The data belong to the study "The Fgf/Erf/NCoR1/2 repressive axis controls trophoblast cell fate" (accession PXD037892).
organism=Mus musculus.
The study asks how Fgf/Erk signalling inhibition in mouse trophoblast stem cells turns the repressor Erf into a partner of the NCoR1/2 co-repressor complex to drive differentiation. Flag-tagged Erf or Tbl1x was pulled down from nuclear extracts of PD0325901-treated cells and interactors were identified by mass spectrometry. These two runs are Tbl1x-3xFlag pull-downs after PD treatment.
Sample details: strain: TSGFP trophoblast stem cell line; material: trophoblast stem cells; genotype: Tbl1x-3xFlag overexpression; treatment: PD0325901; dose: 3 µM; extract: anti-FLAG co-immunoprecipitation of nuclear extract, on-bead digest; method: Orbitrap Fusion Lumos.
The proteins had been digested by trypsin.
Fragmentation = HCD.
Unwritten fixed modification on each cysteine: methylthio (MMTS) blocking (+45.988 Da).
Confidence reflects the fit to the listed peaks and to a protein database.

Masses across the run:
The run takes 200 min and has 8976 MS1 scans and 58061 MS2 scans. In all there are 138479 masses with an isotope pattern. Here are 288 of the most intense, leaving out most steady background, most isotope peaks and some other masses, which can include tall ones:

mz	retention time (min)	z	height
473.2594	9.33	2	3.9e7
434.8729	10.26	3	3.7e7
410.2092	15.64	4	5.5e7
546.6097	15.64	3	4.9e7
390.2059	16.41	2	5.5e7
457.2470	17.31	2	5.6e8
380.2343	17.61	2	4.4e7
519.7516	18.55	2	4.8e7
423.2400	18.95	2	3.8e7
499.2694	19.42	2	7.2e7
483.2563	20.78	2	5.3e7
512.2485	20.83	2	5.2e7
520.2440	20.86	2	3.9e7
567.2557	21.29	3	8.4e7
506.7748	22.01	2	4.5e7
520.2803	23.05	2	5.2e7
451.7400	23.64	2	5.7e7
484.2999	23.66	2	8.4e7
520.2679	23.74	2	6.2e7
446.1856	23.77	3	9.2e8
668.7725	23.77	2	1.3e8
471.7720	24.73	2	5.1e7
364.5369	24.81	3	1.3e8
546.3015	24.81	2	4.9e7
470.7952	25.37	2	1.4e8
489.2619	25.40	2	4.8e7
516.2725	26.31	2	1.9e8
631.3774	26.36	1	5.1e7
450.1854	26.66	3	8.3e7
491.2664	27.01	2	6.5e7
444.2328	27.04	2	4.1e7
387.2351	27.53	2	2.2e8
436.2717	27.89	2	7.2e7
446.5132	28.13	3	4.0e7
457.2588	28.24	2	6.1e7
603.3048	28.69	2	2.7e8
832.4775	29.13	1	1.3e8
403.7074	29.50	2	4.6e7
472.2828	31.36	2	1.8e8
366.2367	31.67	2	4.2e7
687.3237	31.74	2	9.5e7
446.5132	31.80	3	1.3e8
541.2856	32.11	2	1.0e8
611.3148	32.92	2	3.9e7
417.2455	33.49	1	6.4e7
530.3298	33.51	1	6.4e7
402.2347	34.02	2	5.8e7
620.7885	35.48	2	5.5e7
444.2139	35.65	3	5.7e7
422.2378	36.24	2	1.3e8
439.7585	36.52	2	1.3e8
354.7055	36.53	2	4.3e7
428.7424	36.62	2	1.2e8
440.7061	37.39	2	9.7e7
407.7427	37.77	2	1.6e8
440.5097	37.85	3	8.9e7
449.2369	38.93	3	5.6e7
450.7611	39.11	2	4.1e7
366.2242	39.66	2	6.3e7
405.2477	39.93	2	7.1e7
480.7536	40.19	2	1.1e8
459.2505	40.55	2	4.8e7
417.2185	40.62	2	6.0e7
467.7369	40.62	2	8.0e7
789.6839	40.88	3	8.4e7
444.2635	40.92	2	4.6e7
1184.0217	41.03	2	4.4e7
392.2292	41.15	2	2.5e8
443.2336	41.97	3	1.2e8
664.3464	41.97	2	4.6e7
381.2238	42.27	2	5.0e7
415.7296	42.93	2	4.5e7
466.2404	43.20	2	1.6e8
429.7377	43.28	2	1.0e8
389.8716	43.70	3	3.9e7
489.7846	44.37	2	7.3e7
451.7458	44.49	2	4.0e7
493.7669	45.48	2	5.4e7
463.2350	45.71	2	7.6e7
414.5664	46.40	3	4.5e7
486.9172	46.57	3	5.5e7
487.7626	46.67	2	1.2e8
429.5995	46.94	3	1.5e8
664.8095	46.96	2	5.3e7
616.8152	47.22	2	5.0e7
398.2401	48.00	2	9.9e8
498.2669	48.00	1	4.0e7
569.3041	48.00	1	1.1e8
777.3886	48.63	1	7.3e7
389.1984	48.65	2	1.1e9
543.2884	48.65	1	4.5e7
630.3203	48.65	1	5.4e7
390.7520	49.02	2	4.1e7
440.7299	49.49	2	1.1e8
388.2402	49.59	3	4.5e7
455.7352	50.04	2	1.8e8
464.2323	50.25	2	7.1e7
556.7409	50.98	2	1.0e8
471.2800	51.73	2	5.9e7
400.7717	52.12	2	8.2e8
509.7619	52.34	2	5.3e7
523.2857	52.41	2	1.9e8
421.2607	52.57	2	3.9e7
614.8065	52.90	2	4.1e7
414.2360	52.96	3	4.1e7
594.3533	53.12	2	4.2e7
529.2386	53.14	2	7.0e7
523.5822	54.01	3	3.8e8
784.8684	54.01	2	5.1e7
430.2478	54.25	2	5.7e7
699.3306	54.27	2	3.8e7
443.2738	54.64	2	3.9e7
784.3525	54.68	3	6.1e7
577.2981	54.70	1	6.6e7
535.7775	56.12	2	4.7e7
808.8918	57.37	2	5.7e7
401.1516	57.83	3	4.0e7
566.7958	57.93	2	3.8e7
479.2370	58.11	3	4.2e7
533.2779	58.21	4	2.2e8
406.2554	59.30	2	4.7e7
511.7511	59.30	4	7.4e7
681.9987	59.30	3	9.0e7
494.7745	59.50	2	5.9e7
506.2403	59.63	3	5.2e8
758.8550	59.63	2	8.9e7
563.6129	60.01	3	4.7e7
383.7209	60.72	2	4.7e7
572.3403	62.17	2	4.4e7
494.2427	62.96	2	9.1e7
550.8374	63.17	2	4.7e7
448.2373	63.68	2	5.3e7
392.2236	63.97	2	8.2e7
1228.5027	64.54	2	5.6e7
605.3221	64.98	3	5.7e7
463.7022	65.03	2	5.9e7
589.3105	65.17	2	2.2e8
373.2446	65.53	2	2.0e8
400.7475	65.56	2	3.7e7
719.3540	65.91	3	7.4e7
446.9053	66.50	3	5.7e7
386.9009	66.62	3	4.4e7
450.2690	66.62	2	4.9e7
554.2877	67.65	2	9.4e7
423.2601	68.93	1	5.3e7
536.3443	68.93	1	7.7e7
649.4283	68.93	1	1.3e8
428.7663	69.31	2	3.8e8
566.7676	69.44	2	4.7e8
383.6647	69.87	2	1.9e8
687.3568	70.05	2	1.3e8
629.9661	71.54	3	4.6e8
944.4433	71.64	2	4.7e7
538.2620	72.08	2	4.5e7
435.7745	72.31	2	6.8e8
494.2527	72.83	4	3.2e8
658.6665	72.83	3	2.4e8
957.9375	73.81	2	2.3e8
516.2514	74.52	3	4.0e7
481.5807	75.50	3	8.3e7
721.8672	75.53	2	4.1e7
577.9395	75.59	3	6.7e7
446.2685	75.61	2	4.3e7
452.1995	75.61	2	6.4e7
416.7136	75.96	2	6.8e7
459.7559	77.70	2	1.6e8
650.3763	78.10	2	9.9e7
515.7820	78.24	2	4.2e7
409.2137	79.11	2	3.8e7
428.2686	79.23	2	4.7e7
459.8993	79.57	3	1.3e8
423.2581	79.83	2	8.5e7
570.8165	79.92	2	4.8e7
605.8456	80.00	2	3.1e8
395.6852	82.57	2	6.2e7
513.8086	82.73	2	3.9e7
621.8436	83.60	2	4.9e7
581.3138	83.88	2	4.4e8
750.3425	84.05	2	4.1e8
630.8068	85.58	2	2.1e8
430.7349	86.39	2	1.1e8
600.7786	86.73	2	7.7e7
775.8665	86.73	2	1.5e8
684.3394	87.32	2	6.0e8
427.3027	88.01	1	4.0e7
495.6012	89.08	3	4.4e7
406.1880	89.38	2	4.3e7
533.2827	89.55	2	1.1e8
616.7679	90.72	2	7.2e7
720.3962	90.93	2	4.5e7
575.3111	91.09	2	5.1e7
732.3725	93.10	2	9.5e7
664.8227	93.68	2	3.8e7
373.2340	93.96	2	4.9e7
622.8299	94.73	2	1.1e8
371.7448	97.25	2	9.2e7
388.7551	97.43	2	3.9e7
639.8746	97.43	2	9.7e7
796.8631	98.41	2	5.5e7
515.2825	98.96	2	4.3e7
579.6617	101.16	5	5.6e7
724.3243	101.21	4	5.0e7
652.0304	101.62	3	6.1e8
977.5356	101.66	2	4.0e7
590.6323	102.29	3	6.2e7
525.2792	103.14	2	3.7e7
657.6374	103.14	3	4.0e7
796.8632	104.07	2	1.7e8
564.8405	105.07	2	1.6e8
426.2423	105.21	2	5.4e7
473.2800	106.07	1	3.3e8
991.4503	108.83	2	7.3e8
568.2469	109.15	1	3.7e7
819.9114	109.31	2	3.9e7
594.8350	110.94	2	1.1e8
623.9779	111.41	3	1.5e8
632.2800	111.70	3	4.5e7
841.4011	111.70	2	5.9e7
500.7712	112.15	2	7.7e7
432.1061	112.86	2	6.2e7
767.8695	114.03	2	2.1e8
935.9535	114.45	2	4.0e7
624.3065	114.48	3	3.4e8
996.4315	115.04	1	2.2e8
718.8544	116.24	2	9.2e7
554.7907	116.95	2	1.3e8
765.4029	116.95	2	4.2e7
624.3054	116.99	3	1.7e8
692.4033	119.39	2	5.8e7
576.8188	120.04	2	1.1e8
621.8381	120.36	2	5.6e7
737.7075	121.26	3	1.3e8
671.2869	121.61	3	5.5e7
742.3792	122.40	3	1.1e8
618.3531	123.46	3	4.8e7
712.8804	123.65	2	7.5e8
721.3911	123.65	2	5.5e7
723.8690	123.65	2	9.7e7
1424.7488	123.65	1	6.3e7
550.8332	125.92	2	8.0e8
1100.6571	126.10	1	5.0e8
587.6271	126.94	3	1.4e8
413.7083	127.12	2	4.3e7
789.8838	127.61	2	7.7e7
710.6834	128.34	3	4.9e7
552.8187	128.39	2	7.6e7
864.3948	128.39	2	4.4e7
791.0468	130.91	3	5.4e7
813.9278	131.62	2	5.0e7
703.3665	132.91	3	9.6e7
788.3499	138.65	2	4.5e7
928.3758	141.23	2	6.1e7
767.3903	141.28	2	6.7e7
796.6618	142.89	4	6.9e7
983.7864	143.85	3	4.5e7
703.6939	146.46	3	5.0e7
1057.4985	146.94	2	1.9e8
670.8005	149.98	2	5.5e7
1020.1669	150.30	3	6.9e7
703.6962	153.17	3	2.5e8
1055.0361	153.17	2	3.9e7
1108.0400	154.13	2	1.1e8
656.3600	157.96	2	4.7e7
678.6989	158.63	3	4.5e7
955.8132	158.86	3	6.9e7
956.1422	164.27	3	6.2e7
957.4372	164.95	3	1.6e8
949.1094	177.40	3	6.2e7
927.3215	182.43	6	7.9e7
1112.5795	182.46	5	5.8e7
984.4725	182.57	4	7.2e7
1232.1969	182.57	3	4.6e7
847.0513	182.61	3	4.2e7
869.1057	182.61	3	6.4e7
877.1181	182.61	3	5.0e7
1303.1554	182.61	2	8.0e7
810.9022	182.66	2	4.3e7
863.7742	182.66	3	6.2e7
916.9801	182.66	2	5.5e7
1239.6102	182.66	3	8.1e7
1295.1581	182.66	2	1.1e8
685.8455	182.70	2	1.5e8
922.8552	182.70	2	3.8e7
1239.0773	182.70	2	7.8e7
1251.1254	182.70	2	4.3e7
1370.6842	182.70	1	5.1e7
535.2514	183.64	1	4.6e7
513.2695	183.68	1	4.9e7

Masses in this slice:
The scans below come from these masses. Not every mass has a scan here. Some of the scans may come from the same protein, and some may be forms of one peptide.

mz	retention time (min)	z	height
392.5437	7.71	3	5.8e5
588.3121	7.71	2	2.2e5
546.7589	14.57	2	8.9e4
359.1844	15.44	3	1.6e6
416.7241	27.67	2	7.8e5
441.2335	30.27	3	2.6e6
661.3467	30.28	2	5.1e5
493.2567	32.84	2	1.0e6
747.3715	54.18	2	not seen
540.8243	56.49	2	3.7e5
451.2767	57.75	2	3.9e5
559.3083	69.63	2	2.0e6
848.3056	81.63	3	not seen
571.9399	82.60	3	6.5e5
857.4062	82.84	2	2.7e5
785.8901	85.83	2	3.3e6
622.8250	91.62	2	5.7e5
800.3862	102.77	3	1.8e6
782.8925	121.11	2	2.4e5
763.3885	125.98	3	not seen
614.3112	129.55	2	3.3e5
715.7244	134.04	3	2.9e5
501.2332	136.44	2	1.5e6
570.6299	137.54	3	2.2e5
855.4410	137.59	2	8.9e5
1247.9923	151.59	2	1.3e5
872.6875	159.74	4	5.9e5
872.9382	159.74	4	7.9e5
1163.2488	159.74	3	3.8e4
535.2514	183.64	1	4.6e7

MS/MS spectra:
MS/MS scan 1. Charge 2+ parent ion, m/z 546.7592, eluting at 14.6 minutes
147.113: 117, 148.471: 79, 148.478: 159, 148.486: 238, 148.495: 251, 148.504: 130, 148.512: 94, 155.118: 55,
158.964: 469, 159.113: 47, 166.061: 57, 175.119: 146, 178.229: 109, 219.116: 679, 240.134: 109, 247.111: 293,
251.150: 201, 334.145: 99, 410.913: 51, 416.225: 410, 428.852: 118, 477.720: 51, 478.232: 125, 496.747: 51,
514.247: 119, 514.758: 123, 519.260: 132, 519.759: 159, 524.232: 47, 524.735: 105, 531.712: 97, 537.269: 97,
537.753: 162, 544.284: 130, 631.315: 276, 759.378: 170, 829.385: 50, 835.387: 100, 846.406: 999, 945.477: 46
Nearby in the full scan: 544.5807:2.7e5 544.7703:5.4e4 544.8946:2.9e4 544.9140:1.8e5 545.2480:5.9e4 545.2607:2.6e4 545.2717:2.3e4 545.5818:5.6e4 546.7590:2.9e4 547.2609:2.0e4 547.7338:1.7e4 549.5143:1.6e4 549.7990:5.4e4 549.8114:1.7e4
Rank 1: M(ox)VSQSQPGSR, 99%
Protein: CLIP-associating protein 2 (Clasp2, Q8BRT1)
Marked peaks: 175.119 (y(1)), 416.225 (y(4)), 544.284 (y(5)), 631.315 (y(6)), 759.378 (y(7)), 846.406 (y(8)), 945.477 (y(9)), 247.111 (b(2)), 334.145 (b(3)), 829.385 (y(8)-NH3), 219.116 (a(2)), 514.758 (parent-CH4SO 2+), 537.753 (parent-H2O 2+)

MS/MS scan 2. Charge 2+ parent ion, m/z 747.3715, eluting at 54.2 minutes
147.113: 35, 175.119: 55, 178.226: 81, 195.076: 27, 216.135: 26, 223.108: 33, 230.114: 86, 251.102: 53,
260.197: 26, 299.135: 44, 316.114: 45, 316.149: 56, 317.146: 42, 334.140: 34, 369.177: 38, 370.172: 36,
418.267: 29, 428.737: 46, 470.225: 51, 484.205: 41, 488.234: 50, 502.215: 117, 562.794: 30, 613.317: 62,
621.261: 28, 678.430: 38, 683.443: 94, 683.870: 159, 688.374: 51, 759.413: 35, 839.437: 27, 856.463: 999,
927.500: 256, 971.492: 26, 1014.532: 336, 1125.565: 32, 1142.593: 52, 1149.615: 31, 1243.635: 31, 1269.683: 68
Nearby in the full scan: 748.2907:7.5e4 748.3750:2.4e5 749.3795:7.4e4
Rank 1: YSTQSAPASQANLR, 99%
Protein: Nuclear mitotic apparatus protein 1 (Numa1, E9Q7G0)
Marked peaks: 175.119 (y(1)), 688.374 (y(6)), 759.413 (y(7)), 856.463 (y(8)), 428.737 (y(8) 2+), 927.500 (y(9)), 1014.532 (y(10)), 1142.593 (y(11)), 1243.635 (y(12)), 251.102 (b(2)), 839.437 (y(8)-NH3), 1125.565 (y(11)-NH3), 562.794 (y(11)-H2O 2+), 613.317 (y(12)-H2O 2+), 334.140 (b(3)-H2O), 223.108 (a(2)), 230.114 (internal TQ), 299.135 (internal STQ-H2O), 317.146 (internal STQ)

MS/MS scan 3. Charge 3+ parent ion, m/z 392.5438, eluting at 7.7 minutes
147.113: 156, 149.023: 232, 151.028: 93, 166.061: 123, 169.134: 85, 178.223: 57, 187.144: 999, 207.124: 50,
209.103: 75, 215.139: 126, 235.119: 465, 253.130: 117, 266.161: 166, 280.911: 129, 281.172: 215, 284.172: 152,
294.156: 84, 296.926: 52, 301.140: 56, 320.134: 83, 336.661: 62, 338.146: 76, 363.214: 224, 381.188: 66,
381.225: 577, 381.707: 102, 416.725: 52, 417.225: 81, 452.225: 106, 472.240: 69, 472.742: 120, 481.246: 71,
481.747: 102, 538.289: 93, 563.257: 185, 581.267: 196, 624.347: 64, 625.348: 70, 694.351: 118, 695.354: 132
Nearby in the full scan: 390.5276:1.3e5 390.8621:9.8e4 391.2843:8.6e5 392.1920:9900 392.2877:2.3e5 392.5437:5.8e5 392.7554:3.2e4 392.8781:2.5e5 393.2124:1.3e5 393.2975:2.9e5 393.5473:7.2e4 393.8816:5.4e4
Rank 1: TLEAHKDPHK, 99%
Protein: CLIP-associating protein 2 (Clasp2, Q8BRT1)
Marked peaks: 147.113 (y(1)), 284.172 (y(2)), 381.225 (y(3)), 624.347 (y(5)), 416.725 (y(7) 2+), 481.246 (y(8) 2+), 215.139 (b(2)), 266.161 (y(2)-H2O), 363.214 (y(3)-H2O), 472.240 (y(8)-H2O 2+), 187.144 (a(2)), 320.134 (internal EAH-H2O), 338.146 (internal EAH), 381.188 (internal HKD), 452.225 (internal AHKD)

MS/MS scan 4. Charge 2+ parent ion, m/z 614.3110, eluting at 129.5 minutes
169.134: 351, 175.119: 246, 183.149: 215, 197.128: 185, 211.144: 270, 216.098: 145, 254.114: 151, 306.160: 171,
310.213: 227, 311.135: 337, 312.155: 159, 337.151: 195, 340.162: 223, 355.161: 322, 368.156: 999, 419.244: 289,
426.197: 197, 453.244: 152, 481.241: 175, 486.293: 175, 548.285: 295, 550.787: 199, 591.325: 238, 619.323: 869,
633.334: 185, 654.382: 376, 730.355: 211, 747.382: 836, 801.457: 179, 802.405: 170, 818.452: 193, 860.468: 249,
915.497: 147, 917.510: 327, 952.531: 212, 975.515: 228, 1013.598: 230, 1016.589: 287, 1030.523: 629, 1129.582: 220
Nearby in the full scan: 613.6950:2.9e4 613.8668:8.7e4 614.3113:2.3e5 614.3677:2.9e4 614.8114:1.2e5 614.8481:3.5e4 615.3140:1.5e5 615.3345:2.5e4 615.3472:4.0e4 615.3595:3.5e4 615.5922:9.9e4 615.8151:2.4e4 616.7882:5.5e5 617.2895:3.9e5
Rank 1: (pyro)-QAAGGLQAELMR, 99%
Protein: Nuclear mitotic apparatus protein 1 (Numa1, E9Q7G0)
Marked peaks: 175.119 (y(1)), 306.160 (y(2)), 419.244 (y(3)), 548.285 (y(4)), 619.323 (y(5)), 747.382 (y(6)), 860.468 (y(7)), 254.114 (b(3)), 311.135 (b(4)), 368.156 (b(5)), 481.241 (b(6)), 730.355 (y(6)-NH3), 340.162 (a(5)), 453.244 (a(6))

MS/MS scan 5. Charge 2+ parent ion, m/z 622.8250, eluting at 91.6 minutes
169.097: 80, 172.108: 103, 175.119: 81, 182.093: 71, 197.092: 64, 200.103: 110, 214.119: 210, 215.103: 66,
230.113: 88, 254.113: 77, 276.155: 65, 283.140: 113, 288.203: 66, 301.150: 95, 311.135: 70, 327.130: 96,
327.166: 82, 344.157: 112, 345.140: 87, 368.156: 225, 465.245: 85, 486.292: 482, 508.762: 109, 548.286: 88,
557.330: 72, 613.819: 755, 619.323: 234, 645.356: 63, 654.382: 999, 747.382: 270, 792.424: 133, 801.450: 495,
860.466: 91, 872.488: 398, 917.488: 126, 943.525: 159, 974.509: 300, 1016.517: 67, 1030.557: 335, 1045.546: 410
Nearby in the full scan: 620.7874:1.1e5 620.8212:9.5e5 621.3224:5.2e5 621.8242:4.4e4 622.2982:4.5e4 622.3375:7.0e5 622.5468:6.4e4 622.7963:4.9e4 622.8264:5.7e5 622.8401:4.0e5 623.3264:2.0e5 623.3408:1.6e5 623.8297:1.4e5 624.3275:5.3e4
Relative to scan 4, this peptide measures about 17.03 Da heavier. The peaks in common include scan 4's y(1), y(4), y(5), y(6) and y(7).
Rank 1: QAAGGLQAELMR, 99%
Protein: Nuclear mitotic apparatus protein 1 (Numa1, E9Q7G0)
Marked peaks: 175.119 (y(1)), 548.286 (y(4)), 619.323 (y(5)), 747.382 (y(6)), 860.466 (y(7)), 917.488 (y(8)), 974.509 (y(9)), 1045.546 (y(10)), 200.103 (b(2)), 182.093 (b(2)-H2O), 254.113 (b(3)-NH3), 311.135 (b(4)-NH3), 368.156 (b(5)-NH3), 172.108 (a(2)), 613.819 (parent-H2O 2+)

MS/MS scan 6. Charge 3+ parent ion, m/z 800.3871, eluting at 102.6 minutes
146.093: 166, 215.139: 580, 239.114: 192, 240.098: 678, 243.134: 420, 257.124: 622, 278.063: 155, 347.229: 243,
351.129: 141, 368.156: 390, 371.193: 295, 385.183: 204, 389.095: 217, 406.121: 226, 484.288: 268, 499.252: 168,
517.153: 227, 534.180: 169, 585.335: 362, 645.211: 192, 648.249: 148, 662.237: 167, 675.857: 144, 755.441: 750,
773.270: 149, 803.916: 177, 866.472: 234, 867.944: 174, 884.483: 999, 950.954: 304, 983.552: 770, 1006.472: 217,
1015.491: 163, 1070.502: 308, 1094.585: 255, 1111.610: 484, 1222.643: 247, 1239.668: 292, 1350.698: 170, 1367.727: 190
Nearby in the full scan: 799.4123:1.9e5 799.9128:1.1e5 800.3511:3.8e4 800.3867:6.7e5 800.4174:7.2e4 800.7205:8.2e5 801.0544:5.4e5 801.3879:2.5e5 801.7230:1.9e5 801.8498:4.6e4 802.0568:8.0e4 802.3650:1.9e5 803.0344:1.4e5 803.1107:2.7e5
Rank 1: LEQQCQQQQQQVEGLTHSLK, 99%
Protein: Nuclear mitotic apparatus protein 1 (Numa1, E9Q7G0)
Marked peaks: 347.229 (y(3)), 484.288 (y(4)), 585.335 (y(5)), 755.441 (y(7)), 884.483 (y(8)), 983.552 (y(9)), 1111.610 (y(10)), 1239.668 (y(11)), 1367.727 (y(12)), 950.954 (y(16) 2+), 243.134 (b(2)), 371.193 (b(3)), 499.252 (b(4)), 648.249 (b(5)), 866.472 (y(8)-H2O), 1094.585 (y(10)-NH3), 1222.643 (y(11)-NH3), 1350.698 (y(12)-NH3), 675.857 (y(12)-NH3 2+), 803.916 (y(14)-NH3 2+), 867.944 (y(15)-NH3 2+), 1006.472 (y(17)-NH3 2+), 215.139 (a(2)), 239.114 (internal TH), 257.124 (internal QQ), 278.063 (internal QC), 385.183 (internal QQQ), 406.121 (internal QQC), 534.180 (internal QQCQ)

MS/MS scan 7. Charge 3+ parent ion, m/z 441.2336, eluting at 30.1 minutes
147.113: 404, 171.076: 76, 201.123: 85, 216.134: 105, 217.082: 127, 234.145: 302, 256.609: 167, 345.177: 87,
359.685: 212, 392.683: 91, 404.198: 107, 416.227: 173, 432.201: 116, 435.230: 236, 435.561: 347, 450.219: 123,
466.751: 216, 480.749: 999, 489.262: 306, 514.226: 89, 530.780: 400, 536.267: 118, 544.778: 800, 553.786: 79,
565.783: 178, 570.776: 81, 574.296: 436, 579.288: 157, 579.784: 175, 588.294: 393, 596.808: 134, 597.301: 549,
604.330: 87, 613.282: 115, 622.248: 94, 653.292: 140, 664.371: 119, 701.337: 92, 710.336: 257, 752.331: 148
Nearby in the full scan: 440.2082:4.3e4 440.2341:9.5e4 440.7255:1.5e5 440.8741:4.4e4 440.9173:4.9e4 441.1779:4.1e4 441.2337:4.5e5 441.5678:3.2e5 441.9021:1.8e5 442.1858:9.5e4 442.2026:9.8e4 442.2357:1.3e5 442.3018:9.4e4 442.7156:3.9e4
Rank 1: RFREELEQSK, 99%
Protein: Nuclear mitotic apparatus protein 1 (Numa1, E9Q7G0)
Marked peaks: 147.113 (y(1)), 234.145 (y(2)), 604.330 (y(5)), 359.685 (b(5) 2+), 416.227 (b(6) 2+), 480.749 (b(7) 2+), 544.778 (b(8) 2+), 588.294 (b(9) 2+), 216.134 (y(2)-H2O), 345.177 (y(3)-NH3), 574.296 (y(9)-H2O 2+), 701.337 (b(5)-NH3), 536.267 (b(8)-NH3 2+), 579.288 (b(9)-H2O 2+), 579.784 (b(9)-NH3 2+), 435.230 (parent-H2O 3+), 435.561 (parent-NH3 3+)
Probable co-eluting peptide: KHCVPPYSESK (3+, m/z 440.87): 450.219 (y(4)), 514.226 (b(4)), 613.282 (y(5)), 710.336 (y(6))

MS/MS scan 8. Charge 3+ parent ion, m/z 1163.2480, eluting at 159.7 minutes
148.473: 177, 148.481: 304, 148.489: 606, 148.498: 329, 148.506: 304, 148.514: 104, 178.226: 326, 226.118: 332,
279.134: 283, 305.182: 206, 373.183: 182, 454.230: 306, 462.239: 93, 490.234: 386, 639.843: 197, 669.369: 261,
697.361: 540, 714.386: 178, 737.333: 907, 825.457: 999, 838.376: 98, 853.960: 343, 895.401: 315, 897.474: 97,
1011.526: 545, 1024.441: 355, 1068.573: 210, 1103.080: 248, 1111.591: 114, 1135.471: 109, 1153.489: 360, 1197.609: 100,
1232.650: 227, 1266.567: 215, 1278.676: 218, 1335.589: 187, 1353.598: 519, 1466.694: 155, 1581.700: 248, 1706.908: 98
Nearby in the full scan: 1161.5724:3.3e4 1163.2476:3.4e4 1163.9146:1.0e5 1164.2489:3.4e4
Rank 1: SREPQVKPQLDLSIDSLDLSLEEGTPCSVASK, 99%
Protein: Nuclear mitotic apparatus protein 1 (Numa1, E9Q7G0)
Marked peaks: 305.182 (y(3)), 737.333 (y(7)), 838.376 (y(8)), 895.401 (y(9)), 1024.441 (y(10)), 1153.489 (y(11)), 1266.567 (y(12)), 1353.598 (y(13)), 1466.694 (y(14)), 1581.700 (y(15)), 373.183 (b(3)), 697.361 (b(6)), 825.457 (b(7)), 1278.676 (b(11)), 639.843 (b(11) 2+), 1706.908 (b(15)), 853.960 (b(15) 2+), 897.474 (b(16) 2+), 1011.526 (b(18) 2+), 1111.591 (b(20) 2+), 1232.650 (b(22) 2+), 1135.471 (y(11)-H2O), 1335.589 (y(13)-H2O), 1103.080 (b(20)-NH3 2+), 669.369 (a(6)), 226.118 (internal PQ), 454.230 (internal EPQV)

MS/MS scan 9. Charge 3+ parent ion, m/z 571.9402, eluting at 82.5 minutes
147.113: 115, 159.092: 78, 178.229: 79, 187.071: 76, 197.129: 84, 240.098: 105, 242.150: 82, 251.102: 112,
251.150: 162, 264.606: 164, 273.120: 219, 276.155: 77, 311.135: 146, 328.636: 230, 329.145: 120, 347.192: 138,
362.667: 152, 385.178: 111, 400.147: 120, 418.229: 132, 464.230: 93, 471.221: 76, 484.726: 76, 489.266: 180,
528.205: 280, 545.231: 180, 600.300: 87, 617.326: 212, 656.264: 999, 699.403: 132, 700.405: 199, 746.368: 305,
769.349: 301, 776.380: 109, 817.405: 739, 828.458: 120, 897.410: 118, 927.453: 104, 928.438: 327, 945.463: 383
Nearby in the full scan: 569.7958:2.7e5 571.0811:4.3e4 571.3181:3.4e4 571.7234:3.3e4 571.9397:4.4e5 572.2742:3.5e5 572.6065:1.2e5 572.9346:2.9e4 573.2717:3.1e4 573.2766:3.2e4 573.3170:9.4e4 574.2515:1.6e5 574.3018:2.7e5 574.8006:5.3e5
Rank 1: HLCQQLQAEQAAAEK, 99%
Protein: Nuclear mitotic apparatus protein 1 (Numa1, E9Q7G0)
Marked peaks: 147.113 (y(1)), 276.155 (y(2)), 347.192 (y(3)), 418.229 (y(4)), 489.266 (y(5)), 617.326 (y(6)), 746.368 (y(7)), 817.405 (y(8)), 945.463 (y(9)), 251.150 (b(2)), 400.147 (b(3)), 528.205 (b(4)), 264.606 (b(4) 2+), 656.264 (b(5)), 328.636 (b(5) 2+), 769.349 (b(6)), 385.178 (b(6) 2+), 897.410 (b(7)), 484.726 (b(8) 2+), 600.300 (y(6)-NH3), 927.453 (y(9)-H2O), 928.438 (y(9)-NH3), 464.230 (y(9)-H2O 2+), 242.150 (internal QL), 311.135 (internal QAE-H2O), 329.145 (internal QAE)

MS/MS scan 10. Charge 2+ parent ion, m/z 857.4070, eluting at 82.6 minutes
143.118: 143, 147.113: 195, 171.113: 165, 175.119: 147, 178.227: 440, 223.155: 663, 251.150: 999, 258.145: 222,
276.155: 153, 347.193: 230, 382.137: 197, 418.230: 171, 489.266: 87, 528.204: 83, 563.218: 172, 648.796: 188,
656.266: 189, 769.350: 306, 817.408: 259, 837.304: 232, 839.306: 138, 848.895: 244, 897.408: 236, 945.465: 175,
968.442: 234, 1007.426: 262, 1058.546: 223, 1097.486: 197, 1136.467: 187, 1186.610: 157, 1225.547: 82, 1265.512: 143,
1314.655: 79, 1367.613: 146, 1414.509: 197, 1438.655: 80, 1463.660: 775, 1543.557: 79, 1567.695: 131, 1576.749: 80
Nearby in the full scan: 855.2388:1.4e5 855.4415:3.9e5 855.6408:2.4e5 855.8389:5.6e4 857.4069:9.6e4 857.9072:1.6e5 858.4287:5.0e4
The same neutral mass as scan 9, in a different charge state and at about the same time. The peaks in common include that scan's b(7), y(1), y(2), y(3), y(4), y(5), y(8) and y(9).
Rank 1: HLCQQLQAEQAAAEK, 99%
Protein: Nuclear mitotic apparatus protein 1 (Numa1, E9Q7G0)
Marked peaks: 147.113 (y(1)), 276.155 (y(2)), 347.193 (y(3)), 418.230 (y(4)), 489.266 (y(5)), 817.408 (y(8)), 945.465 (y(9)), 1058.546 (y(10)), 1186.610 (y(11)), 1314.655 (y(12)), 1463.660 (y(13)), 1576.749 (y(14)), 251.150 (b(2)), 528.204 (b(4)), 656.266 (b(5)), 769.350 (b(6)), 897.408 (b(7)), 968.442 (b(8)), 1097.486 (b(9)), 1225.547 (b(10)), 648.796 (b(11) 2+), 1367.613 (b(12)), 1438.655 (b(13)), 1567.695 (b(14)), 258.145 (y(2)-H2O), 382.137 (b(3)-H2O), 223.155 (a(2)), 848.895 (parent-NH3 2+)

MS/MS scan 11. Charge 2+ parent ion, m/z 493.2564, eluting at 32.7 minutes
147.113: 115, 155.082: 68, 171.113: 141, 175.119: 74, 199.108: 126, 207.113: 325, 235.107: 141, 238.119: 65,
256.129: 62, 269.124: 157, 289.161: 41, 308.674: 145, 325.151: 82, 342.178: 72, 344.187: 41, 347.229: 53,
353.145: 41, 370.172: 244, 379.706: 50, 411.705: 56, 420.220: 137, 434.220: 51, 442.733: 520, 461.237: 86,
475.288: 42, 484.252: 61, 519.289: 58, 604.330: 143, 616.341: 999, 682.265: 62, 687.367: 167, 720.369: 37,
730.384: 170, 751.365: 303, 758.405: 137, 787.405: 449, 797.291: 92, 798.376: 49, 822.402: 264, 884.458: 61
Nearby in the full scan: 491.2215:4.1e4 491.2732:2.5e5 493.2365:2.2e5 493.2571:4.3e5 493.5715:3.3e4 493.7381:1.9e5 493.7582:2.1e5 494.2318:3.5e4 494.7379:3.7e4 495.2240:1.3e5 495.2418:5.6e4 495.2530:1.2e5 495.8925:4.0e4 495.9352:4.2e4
Rank 1: TPGNPVSSAR, 99%
Protein: CLIP-associating protein 2 (Clasp2, Q8BRT1)
Marked peaks: 175.119 (y(1)), 420.220 (y(4)), 519.289 (y(5)), 616.341 (y(6)), 308.674 (y(6) 2+), 730.384 (y(7)), 787.405 (y(8)), 884.458 (y(9)), 442.733 (y(9) 2+), 199.108 (b(2)), 256.129 (b(3)), 370.172 (b(4)), 434.220 (y(9)-NH3 2+), 238.119 (b(3)-H2O), 353.145 (b(4)-NH3), 171.113 (a(2)), 342.178 (a(4)), 484.252 (parent-H2O 2+), 155.082 (internal PG), 269.124 (internal PGN)
Probable co-eluting peptide: YAM(ox)EQSIK (2+, m/z 493.24): 147.113 (y(1)), 235.107 (b(2)), 347.229 (y(3)), 475.288 (y(4)), 604.330 (y(5)), 751.365 (y(6)), 822.402 (y(7))

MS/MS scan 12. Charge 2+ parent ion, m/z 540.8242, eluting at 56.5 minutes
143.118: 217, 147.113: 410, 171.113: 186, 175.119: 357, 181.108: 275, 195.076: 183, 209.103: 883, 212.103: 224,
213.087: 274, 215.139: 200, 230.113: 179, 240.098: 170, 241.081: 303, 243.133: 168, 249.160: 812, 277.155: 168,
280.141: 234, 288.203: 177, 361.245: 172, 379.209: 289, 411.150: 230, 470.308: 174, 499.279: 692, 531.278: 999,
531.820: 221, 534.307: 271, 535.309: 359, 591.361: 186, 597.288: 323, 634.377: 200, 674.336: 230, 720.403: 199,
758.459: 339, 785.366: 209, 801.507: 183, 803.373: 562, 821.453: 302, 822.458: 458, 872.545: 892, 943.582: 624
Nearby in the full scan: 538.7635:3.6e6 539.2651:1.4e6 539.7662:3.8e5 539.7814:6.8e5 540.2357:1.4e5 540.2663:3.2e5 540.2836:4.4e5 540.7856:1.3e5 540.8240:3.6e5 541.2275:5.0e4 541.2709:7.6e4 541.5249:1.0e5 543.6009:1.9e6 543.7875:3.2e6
Rank 1: HAAVLVETIK, 99%
Protein: CLIP-associating protein 2 (Clasp2, Q8BRT1)
Marked peaks: 147.113 (y(1)), 361.245 (y(3)), 801.507 (y(7)), 872.545 (y(8)), 943.582 (y(9)), 209.103 (b(2)), 280.141 (b(3)), 379.209 (b(4)), 591.361 (b(6)), 720.403 (b(7)), 821.453 (b(8)), 181.108 (a(2)), 531.820 (parent-H2O 2+)

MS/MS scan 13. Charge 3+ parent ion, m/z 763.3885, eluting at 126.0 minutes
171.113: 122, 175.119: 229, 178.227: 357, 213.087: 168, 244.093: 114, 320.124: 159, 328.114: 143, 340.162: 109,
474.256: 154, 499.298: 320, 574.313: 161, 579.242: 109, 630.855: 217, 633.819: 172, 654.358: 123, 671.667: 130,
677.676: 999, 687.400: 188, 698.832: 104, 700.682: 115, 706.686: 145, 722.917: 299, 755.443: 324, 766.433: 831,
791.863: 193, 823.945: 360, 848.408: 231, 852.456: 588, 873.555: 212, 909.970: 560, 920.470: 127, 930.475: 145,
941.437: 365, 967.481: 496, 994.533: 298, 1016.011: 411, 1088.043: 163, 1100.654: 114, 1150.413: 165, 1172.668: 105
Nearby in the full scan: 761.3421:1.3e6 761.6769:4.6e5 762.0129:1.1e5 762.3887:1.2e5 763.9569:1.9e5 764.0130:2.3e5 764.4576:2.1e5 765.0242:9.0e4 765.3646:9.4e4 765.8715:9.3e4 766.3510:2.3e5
Rank 1: LGSPDDGN(deam)SALLSLPGYRPTTR, 99%
Protein: Nuclear mitotic apparatus protein 1 (Numa1, E9Q7G0)
Marked peaks: 175.119 (y(1)), 474.256 (y(8) 2+), 574.313 (y(10) 2+), 630.855 (y(11) 2+), 687.400 (y(12) 2+), 722.917 (y(13) 2+), 766.433 (y(14) 2+), 823.945 (y(15) 2+), 852.456 (y(16) 2+), 909.970 (y(17) 2+), 967.481 (y(18) 2+), 1016.011 (y(19) 2+), 677.676 (y(19) 3+), 706.686 (y(20) 3+), 1088.043 (y(21) 2+), 171.113 (b(2)), 930.475 (y(8)-NH3), 213.087 (internal PD), 328.114 (internal PDD)

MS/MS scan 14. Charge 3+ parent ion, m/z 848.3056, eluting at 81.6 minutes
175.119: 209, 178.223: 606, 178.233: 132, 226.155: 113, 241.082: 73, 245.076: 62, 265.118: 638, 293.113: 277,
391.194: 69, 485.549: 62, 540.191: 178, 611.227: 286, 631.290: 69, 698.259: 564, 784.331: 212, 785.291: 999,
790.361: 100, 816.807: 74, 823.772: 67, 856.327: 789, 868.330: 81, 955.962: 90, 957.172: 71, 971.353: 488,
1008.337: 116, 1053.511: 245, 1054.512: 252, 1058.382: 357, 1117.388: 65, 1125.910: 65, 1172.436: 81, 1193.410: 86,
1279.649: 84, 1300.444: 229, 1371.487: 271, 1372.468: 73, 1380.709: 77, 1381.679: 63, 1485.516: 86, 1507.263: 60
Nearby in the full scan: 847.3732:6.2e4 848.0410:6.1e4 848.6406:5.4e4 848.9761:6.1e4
Rank 1: YESYGMHSDDDANSDASSACSER, 99%
Protein: CLIP-associating protein 2 (Clasp2, Q8BRT1)
Marked peaks: 175.119 (y(1)), 391.194 (y(3)), 540.191 (y(4)), 611.227 (y(5)), 698.259 (y(6)), 785.291 (y(7)), 856.327 (y(8)), 971.353 (y(9)), 1058.382 (y(10)), 1172.436 (y(11)), 1125.910 (y(21) 2+), 293.113 (b(2)), 868.330 (b(7)), 1300.444 (b(11)), 1371.487 (b(12)), 1485.516 (b(13)), 1117.388 (y(21)-NH3 2+), 265.118 (a(2))

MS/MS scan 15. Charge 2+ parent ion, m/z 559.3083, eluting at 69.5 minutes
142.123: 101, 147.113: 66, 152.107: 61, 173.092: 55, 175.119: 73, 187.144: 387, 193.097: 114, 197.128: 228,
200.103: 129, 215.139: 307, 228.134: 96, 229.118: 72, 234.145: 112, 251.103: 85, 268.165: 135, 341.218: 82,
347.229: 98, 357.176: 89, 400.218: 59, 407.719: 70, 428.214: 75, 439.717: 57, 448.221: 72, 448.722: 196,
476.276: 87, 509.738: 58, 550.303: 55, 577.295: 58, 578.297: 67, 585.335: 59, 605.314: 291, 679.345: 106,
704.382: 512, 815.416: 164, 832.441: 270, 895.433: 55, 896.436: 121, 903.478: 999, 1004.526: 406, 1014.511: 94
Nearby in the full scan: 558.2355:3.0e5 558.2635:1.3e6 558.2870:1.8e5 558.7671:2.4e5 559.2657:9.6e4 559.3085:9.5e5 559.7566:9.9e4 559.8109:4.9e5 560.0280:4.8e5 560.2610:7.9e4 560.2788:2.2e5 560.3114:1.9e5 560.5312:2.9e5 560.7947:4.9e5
Rank 1: LTAQVEELSK, 99%
Protein: Nuclear mitotic apparatus protein 1 (Numa1, E9Q7G0)
Marked peaks: 147.113 (y(1)), 234.145 (y(2)), 347.229 (y(3)), 476.276 (y(4)), 605.314 (y(5)), 704.382 (y(6)), 832.441 (y(7)), 903.478 (y(8)), 1004.526 (y(9)), 215.139 (b(2)), 815.416 (y(7)-NH3), 407.719 (y(7)-H2O 2+), 197.128 (b(2)-H2O), 268.165 (b(3)-H2O), 187.144 (a(2)), 550.303 (parent-H2O 2+), 173.092 (internal TA), 200.103 (internal AQ), 228.134 (internal QV), 229.118 (internal VE), 357.176 (internal QVE), 400.218 (internal TAQV), 428.214 (internal AQVE)

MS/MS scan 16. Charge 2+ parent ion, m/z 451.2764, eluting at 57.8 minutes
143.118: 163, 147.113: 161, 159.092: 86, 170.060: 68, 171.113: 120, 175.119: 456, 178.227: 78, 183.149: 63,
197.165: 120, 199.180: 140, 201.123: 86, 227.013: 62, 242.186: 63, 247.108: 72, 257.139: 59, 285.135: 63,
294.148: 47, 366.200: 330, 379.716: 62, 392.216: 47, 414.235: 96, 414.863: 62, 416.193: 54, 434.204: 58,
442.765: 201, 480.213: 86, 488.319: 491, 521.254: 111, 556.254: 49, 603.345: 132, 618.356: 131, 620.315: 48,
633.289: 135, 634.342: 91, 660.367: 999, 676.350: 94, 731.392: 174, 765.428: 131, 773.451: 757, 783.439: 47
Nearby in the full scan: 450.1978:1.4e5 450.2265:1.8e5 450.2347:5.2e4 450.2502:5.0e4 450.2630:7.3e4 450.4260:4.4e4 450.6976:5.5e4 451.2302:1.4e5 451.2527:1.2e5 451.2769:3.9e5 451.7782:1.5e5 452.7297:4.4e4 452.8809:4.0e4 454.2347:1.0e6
Rank 1: KLGN(deam)SLLR, 99%
Protein: Nuclear mitotic apparatus protein 1 (Numa1, E9Q7G0)
Marked peaks: 175.119 (y(1)), 488.319 (y(4)), 603.345 (y(5)), 660.367 (y(6)), 773.451 (y(7)), 242.186 (b(2)), 414.235 (b(4)), 442.765 (parent-NH3 2+), 143.118 (internal LG-CO), 171.113 (internal LG), 201.123 (internal SL)

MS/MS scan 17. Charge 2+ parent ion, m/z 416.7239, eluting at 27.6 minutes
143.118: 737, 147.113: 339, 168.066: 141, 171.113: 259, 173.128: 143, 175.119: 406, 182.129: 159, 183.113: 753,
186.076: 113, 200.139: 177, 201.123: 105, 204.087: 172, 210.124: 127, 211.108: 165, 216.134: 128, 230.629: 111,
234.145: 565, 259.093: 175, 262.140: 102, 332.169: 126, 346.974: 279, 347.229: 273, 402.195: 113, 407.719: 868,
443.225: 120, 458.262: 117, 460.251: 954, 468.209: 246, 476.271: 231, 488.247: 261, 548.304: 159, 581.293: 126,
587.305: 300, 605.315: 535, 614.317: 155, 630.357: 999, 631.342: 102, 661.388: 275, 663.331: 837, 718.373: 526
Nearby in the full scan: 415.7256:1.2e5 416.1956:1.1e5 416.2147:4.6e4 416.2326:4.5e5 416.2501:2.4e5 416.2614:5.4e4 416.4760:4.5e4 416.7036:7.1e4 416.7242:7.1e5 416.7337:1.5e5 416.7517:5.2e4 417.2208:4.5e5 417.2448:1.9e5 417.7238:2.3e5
Compared with scan 15, this peptide measures about 285.17 Da lighter. The peaks in common include that scan's y(1), y(2), y(3), y(4) and y(5).
Rank 1: QVEELSK, 99%
Protein: Nuclear mitotic apparatus protein 1 (Numa1, E9Q7G0) (or a close relative)
Marked peaks: 147.113 (y(1)), 234.145 (y(2)), 347.229 (y(3)), 476.271 (y(4)), 605.315 (y(5)), 216.134 (y(2)-H2O), 458.262 (y(4)-H2O), 587.305 (y(5)-H2O), 210.124 (b(2)-H2O), 211.108 (b(2)-NH3), 468.209 (b(4)-H2O), 581.293 (b(5)-H2O), 200.139 (a(2)), 407.719 (parent-H2O 2+)

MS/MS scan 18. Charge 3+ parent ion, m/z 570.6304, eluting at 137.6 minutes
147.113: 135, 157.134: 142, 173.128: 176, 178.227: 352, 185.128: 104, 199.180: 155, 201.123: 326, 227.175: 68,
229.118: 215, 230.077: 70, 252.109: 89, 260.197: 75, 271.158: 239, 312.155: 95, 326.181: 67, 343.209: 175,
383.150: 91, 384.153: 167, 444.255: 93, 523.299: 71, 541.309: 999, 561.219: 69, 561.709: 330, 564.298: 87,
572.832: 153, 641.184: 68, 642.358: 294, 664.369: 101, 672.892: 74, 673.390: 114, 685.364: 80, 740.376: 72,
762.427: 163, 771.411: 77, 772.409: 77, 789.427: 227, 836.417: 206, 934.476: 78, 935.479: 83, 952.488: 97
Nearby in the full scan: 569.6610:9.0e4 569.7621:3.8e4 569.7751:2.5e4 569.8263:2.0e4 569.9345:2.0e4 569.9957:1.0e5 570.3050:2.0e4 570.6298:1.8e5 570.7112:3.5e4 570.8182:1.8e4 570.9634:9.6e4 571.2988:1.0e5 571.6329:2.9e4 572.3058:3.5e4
Rank 1: VESLESLYFTPTPAR, 99%
Protein: Nuclear mitotic apparatus protein 1 (Numa1, E9Q7G0)
Marked peaks: 343.209 (y(3)), 444.255 (y(4)), 541.309 (y(5)), 271.158 (y(5) 2+), 642.358 (y(6)), 789.427 (y(7)), 952.488 (y(8)), 229.118 (b(2)), 326.181 (y(3)-NH3), 523.299 (y(5)-H2O), 771.411 (y(7)-H2O), 934.476 (y(8)-H2O), 740.376 (b(7)-H2O), 201.123 (a(2)), 772.409 (y(7)-H2O M+1), 935.479 (y(8)-H2O M+1)

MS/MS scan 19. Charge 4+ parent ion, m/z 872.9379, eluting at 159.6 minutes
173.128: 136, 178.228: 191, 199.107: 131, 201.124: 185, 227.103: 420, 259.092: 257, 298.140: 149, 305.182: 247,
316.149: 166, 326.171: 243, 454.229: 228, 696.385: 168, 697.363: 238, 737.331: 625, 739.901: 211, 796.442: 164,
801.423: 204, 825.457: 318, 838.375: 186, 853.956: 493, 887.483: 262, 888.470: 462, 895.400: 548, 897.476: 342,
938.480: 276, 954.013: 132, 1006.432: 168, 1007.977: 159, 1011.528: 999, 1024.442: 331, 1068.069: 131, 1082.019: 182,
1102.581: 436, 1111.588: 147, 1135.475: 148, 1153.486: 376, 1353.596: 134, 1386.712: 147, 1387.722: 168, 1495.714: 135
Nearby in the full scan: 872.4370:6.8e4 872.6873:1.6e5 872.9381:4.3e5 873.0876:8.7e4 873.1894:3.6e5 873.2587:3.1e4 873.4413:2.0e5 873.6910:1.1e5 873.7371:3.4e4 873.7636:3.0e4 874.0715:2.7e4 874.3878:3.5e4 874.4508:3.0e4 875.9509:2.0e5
Rank 1: SREPQVKPQLDLSIDSLDLSLEEGTPCSVASK selected as M+1, 99%
Protein: Nuclear mitotic apparatus protein 1 (Numa1, E9Q7G0)
Marked peaks: 305.182 (y(3)), 737.331 (y(7)), 838.375 (y(8)), 895.400 (y(9)), 1024.442 (y(10)), 1153.486 (y(11)), 1353.596 (y(13)), 697.363 (b(6)), 825.457 (b(7)), 696.385 (b(12) 2+), 739.901 (b(13) 2+), 796.442 (b(14) 2+), 853.956 (b(15) 2+), 897.476 (b(16) 2+), 954.013 (b(17) 2+), 1011.528 (b(18) 2+), 1068.069 (b(19) 2+), 1111.588 (b(20) 2+), 1006.432 (y(10)-H2O), 1135.475 (y(11)-H2O), 888.470 (b(16)-H2O 2+), 1102.581 (b(20)-H2O 2+), 173.128 (internal LS-CO), 199.107 (internal TP), 201.124 (internal LS), 227.103 (internal EP), 259.092 (internal EE), 298.140 (internal DLS-H2O), 316.149 (internal DLS), 454.229 (internal EPQV)

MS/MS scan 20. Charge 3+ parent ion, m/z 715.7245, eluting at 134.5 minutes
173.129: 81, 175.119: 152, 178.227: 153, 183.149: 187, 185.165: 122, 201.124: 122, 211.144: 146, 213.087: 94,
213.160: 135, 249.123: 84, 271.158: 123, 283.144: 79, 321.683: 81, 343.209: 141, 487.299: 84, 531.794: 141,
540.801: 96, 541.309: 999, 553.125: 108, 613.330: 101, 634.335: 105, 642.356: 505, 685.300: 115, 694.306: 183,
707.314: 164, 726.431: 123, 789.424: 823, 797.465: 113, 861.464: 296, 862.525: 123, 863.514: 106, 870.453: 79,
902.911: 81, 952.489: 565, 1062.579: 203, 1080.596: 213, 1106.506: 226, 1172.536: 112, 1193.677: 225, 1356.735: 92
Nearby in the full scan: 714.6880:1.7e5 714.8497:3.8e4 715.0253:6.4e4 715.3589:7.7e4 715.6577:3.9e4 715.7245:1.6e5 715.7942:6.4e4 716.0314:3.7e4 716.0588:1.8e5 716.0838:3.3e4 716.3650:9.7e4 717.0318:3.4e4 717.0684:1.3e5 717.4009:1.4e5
Against scan 18, the neutral mass is about 435.28 Da heavier. Shared peaks include that scan's y(3), y(5), y(5) 2+, y(6), y(7) and y(8).
Rank 1: LPPKVESLESLYFTPTPAR, 90%
Protein: Nuclear mitotic apparatus protein 1 (Numa1, E9Q7G0)
Marked peaks: 175.119 (y(1)), 343.209 (y(3)), 541.309 (y(5)), 271.158 (y(5) 2+), 642.356 (y(6)), 321.683 (y(6) 2+), 789.424 (y(7)), 952.489 (y(8)), 613.330 (y(16) 3+), 211.144 (b(2)), 1080.596 (b(10)), 540.801 (b(10) 2+), 1193.677 (b(11)), 1356.735 (b(12)), 1062.579 (b(10)-H2O), 531.794 (b(10)-H2O 2+), 183.149 (a(2)), 173.129 (internal SL-CO), 201.124 (internal SL), 249.123 (internal FT)

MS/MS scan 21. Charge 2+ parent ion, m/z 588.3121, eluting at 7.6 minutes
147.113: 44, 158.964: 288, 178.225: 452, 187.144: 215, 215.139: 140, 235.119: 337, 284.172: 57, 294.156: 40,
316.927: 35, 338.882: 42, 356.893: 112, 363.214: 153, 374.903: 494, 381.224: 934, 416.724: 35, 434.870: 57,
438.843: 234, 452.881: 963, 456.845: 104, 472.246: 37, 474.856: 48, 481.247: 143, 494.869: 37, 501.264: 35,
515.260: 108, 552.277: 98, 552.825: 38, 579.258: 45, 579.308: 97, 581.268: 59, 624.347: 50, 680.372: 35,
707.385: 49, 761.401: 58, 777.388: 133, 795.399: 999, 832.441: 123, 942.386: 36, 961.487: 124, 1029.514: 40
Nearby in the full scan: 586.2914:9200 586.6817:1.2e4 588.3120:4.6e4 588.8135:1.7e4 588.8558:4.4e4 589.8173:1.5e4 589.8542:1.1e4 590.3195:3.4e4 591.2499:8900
The same neutral mass as scan 3, in a different charge state and at about the same time. The peaks in common include that scan's b(2), y(1), y(2), y(3), y(5), y(7) 2+ and y(8) 2+.
Rank 1: TLEAHKDPHK, 99%
Protein: CLIP-associating protein 2 (Clasp2, Q8BRT1)
Marked peaks: 147.113 (y(1)), 284.172 (y(2)), 381.224 (y(3)), 624.347 (y(5)), 761.401 (y(6)), 832.441 (y(7)), 416.724 (y(7) 2+), 961.487 (y(8)), 481.247 (y(8) 2+), 215.139 (b(2)), 552.277 (b(5)), 680.372 (b(6)), 795.399 (b(7)), 1029.514 (b(9)), 515.260 (b(9) 2+), 363.214 (y(3)-H2O), 472.246 (y(8)-H2O 2+), 777.388 (b(7)-H2O), 187.144 (a(2)), 579.308 (parent-H2O 2+), 235.119 (internal PH)

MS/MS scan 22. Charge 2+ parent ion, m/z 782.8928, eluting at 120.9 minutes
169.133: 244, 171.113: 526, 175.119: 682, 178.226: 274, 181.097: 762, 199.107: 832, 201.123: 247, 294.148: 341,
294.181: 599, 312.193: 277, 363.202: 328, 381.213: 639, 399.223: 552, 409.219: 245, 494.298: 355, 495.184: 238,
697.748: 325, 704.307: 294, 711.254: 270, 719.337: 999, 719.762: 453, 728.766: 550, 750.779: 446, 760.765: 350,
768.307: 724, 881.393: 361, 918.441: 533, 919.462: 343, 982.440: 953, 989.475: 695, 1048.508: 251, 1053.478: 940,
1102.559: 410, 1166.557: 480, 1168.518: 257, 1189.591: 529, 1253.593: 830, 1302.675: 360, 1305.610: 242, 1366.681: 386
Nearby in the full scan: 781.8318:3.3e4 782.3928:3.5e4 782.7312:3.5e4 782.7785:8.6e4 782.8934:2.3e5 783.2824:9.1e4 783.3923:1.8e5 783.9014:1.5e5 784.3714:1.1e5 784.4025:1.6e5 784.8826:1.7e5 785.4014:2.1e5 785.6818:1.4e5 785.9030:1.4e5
Rank 1: PTLSLATITDEEM(ox)K, 99%
Protein: Nuclear mitotic apparatus protein 1 (Numa1, E9Q7G0)
Marked peaks: 294.148 (y(2)), 768.307 (y(6)), 881.393 (y(7)), 982.440 (y(8)), 1053.478 (y(9)), 1166.557 (y(10)), 1253.593 (y(11)), 1366.681 (y(12)), 199.107 (b(2)), 312.193 (b(3)), 399.223 (b(4)), 704.307 (y(6)-CH4SO), 918.441 (y(8)-CH4SO), 989.475 (y(9)-CH4SO), 1102.559 (y(10)-CH4SO), 1189.591 (y(11)-CH4SO), 1302.675 (y(12)-CH4SO), 181.097 (b(2)-H2O), 294.181 (b(3)-H2O), 381.213 (b(4)-H2O), 494.298 (b(5)-H2O), 171.113 (a(2)), 201.123 (internal LS)

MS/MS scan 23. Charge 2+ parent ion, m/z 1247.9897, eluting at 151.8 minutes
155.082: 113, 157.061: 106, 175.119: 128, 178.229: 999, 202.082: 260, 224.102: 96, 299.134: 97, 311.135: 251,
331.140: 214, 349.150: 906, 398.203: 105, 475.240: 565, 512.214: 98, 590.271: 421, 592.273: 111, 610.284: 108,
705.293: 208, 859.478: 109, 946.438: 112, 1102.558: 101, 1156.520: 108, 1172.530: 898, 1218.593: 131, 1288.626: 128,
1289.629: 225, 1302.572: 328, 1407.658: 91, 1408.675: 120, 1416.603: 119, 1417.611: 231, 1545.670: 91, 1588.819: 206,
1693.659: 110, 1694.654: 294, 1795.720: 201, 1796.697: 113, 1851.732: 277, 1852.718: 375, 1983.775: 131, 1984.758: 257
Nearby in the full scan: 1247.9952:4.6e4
Rank 1: NSFYMGTCQDEPEQLDDWNR selected as M+1, 90% / NSFYMGTCQ(deam)DEPEQLDDWNR, 10%
Deamidation and a 13C precursor both add about 1 Da.
Protein: Nuclear mitotic apparatus protein 1 (Numa1, E9Q7G0)
Marked peaks (top candidate): 175.119 (y(1)), 475.240 (y(3)), 590.271 (y(4)), 705.293 (y(5)), 946.438 (y(7)), 1172.530 (y(9)), 1416.603 (y(11)), 1693.659 (y(13)), 1851.732 (y(15)), 202.082 (b(2)), 349.150 (b(3)), 512.214 (b(4)), 331.140 (b(3)-H2O), 1417.611 (y(11) M+1), 1694.654 (y(13) M+1)

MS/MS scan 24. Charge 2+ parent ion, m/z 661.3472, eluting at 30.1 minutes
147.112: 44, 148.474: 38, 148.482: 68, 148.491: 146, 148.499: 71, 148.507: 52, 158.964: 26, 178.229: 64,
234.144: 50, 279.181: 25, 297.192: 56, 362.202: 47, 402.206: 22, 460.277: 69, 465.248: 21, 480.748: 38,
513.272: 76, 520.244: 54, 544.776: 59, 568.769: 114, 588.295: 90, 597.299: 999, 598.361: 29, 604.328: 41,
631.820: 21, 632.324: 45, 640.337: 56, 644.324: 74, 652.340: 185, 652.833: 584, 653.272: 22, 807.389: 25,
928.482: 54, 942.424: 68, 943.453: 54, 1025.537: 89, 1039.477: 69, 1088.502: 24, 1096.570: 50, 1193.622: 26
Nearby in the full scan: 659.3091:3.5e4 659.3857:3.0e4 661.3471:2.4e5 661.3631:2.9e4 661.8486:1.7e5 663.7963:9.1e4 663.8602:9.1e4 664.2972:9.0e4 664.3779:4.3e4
The same neutral mass as scan 7, in a different charge state and at about the same time. Shared peaks include that scan's b(7) 2+, b(8) 2+, b(9) 2+, y(1), y(2) and y(5).
Rank 1: RFREELEQSK, 99%
Protein: Nuclear mitotic apparatus protein 1 (Numa1, E9Q7G0)
Marked peaks: 147.112 (y(1)), 234.144 (y(2)), 362.202 (y(3)), 604.328 (y(5)), 460.277 (b(3)), 480.748 (b(7) 2+), 544.776 (b(8) 2+), 588.295 (b(9) 2+), 943.453 (b(7)-NH3), 652.340 (parent-H2O 2+), 652.833 (parent-NH3 2+)

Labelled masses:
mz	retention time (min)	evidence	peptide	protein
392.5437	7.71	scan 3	TLEAHKDPHK	Clasp2
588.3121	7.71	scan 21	TLEAHKDPHK	Clasp2
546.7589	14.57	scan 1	M(ox)VSQSQPGSR	Clasp2
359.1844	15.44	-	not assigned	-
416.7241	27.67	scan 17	QVEELSK	Numa1 (or a close relative)
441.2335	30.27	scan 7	RFREELEQSK	Numa1
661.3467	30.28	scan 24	RFREELEQSK	Numa1
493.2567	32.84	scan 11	TPGNPVSSAR	Clasp2
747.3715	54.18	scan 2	YSTQSAPASQANLR	Numa1
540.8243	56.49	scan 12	HAAVLVETIK	Clasp2
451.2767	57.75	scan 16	KLGN(deam)SLLR	Numa1
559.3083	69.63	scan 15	LTAQVEELSK	Numa1
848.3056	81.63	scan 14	YESYGMHSDDDANSDASSACSER	Clasp2
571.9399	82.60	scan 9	HLCQQLQAEQAAAEK	Numa1
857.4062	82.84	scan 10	HLCQQLQAEQAAAEK	Numa1
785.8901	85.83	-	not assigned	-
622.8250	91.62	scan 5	QAAGGLQAELMR	Numa1
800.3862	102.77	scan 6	LEQQCQQQQQQVEGLTHSLK	Numa1
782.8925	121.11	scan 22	PTLSLATITDEEM(ox)K	Numa1
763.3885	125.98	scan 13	LGSPDDGN(deam)SALLSLPGYRPTTR	Numa1
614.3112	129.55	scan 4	(pyro)-QAAGGLQAELMR	Numa1
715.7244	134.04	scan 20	LPPKVESLESLYFTPTPAR	Numa1
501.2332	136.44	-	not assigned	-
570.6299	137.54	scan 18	VESLESLYFTPTPAR	Numa1
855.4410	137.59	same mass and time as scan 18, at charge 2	VESLESLYFTPTPAR	Numa1
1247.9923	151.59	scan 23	NSFYMGTCQDEPEQLDDWNR selected as M+1	Numa1
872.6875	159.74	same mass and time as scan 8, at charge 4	SREPQVKPQLDLSIDSLDLSLEEGTPCSVASK	Numa1
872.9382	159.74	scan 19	SREPQVKPQLDLSIDSLDLSLEEGTPCSVASK selected as M+1	Numa1
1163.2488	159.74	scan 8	SREPQVKPQLDLSIDSLDLSLEEGTPCSVASK	Numa1
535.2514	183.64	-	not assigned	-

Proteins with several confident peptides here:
- Scans 1, 3, 11, 12, 14 and 21: 5 peptides of CLIP-associating protein 2 (Clasp2, Q8BRT1). These scans cover residues 40-49, 257-266, 457-466, 607-629 and 1140-1149 of its 1286 residues.
- Scans 2, 4, 5, 6, 7, 8, 9, 10, 13, 15, 16, 17, 18, 19, 20, 22, 23 and 24: 14 peptides of Nuclear mitotic apparatus protein 1 (Numa1, E9Q7G0). These scans cover residues 1128-1147, 1361-1397, 1529-1538, 1691-1722, 1745-1763, 1818-1831, 1842-1863, 1882-1901, 1926-1939 and 2040-2047 of its 2094 residues. 1 of the peptides could also come from a close relative.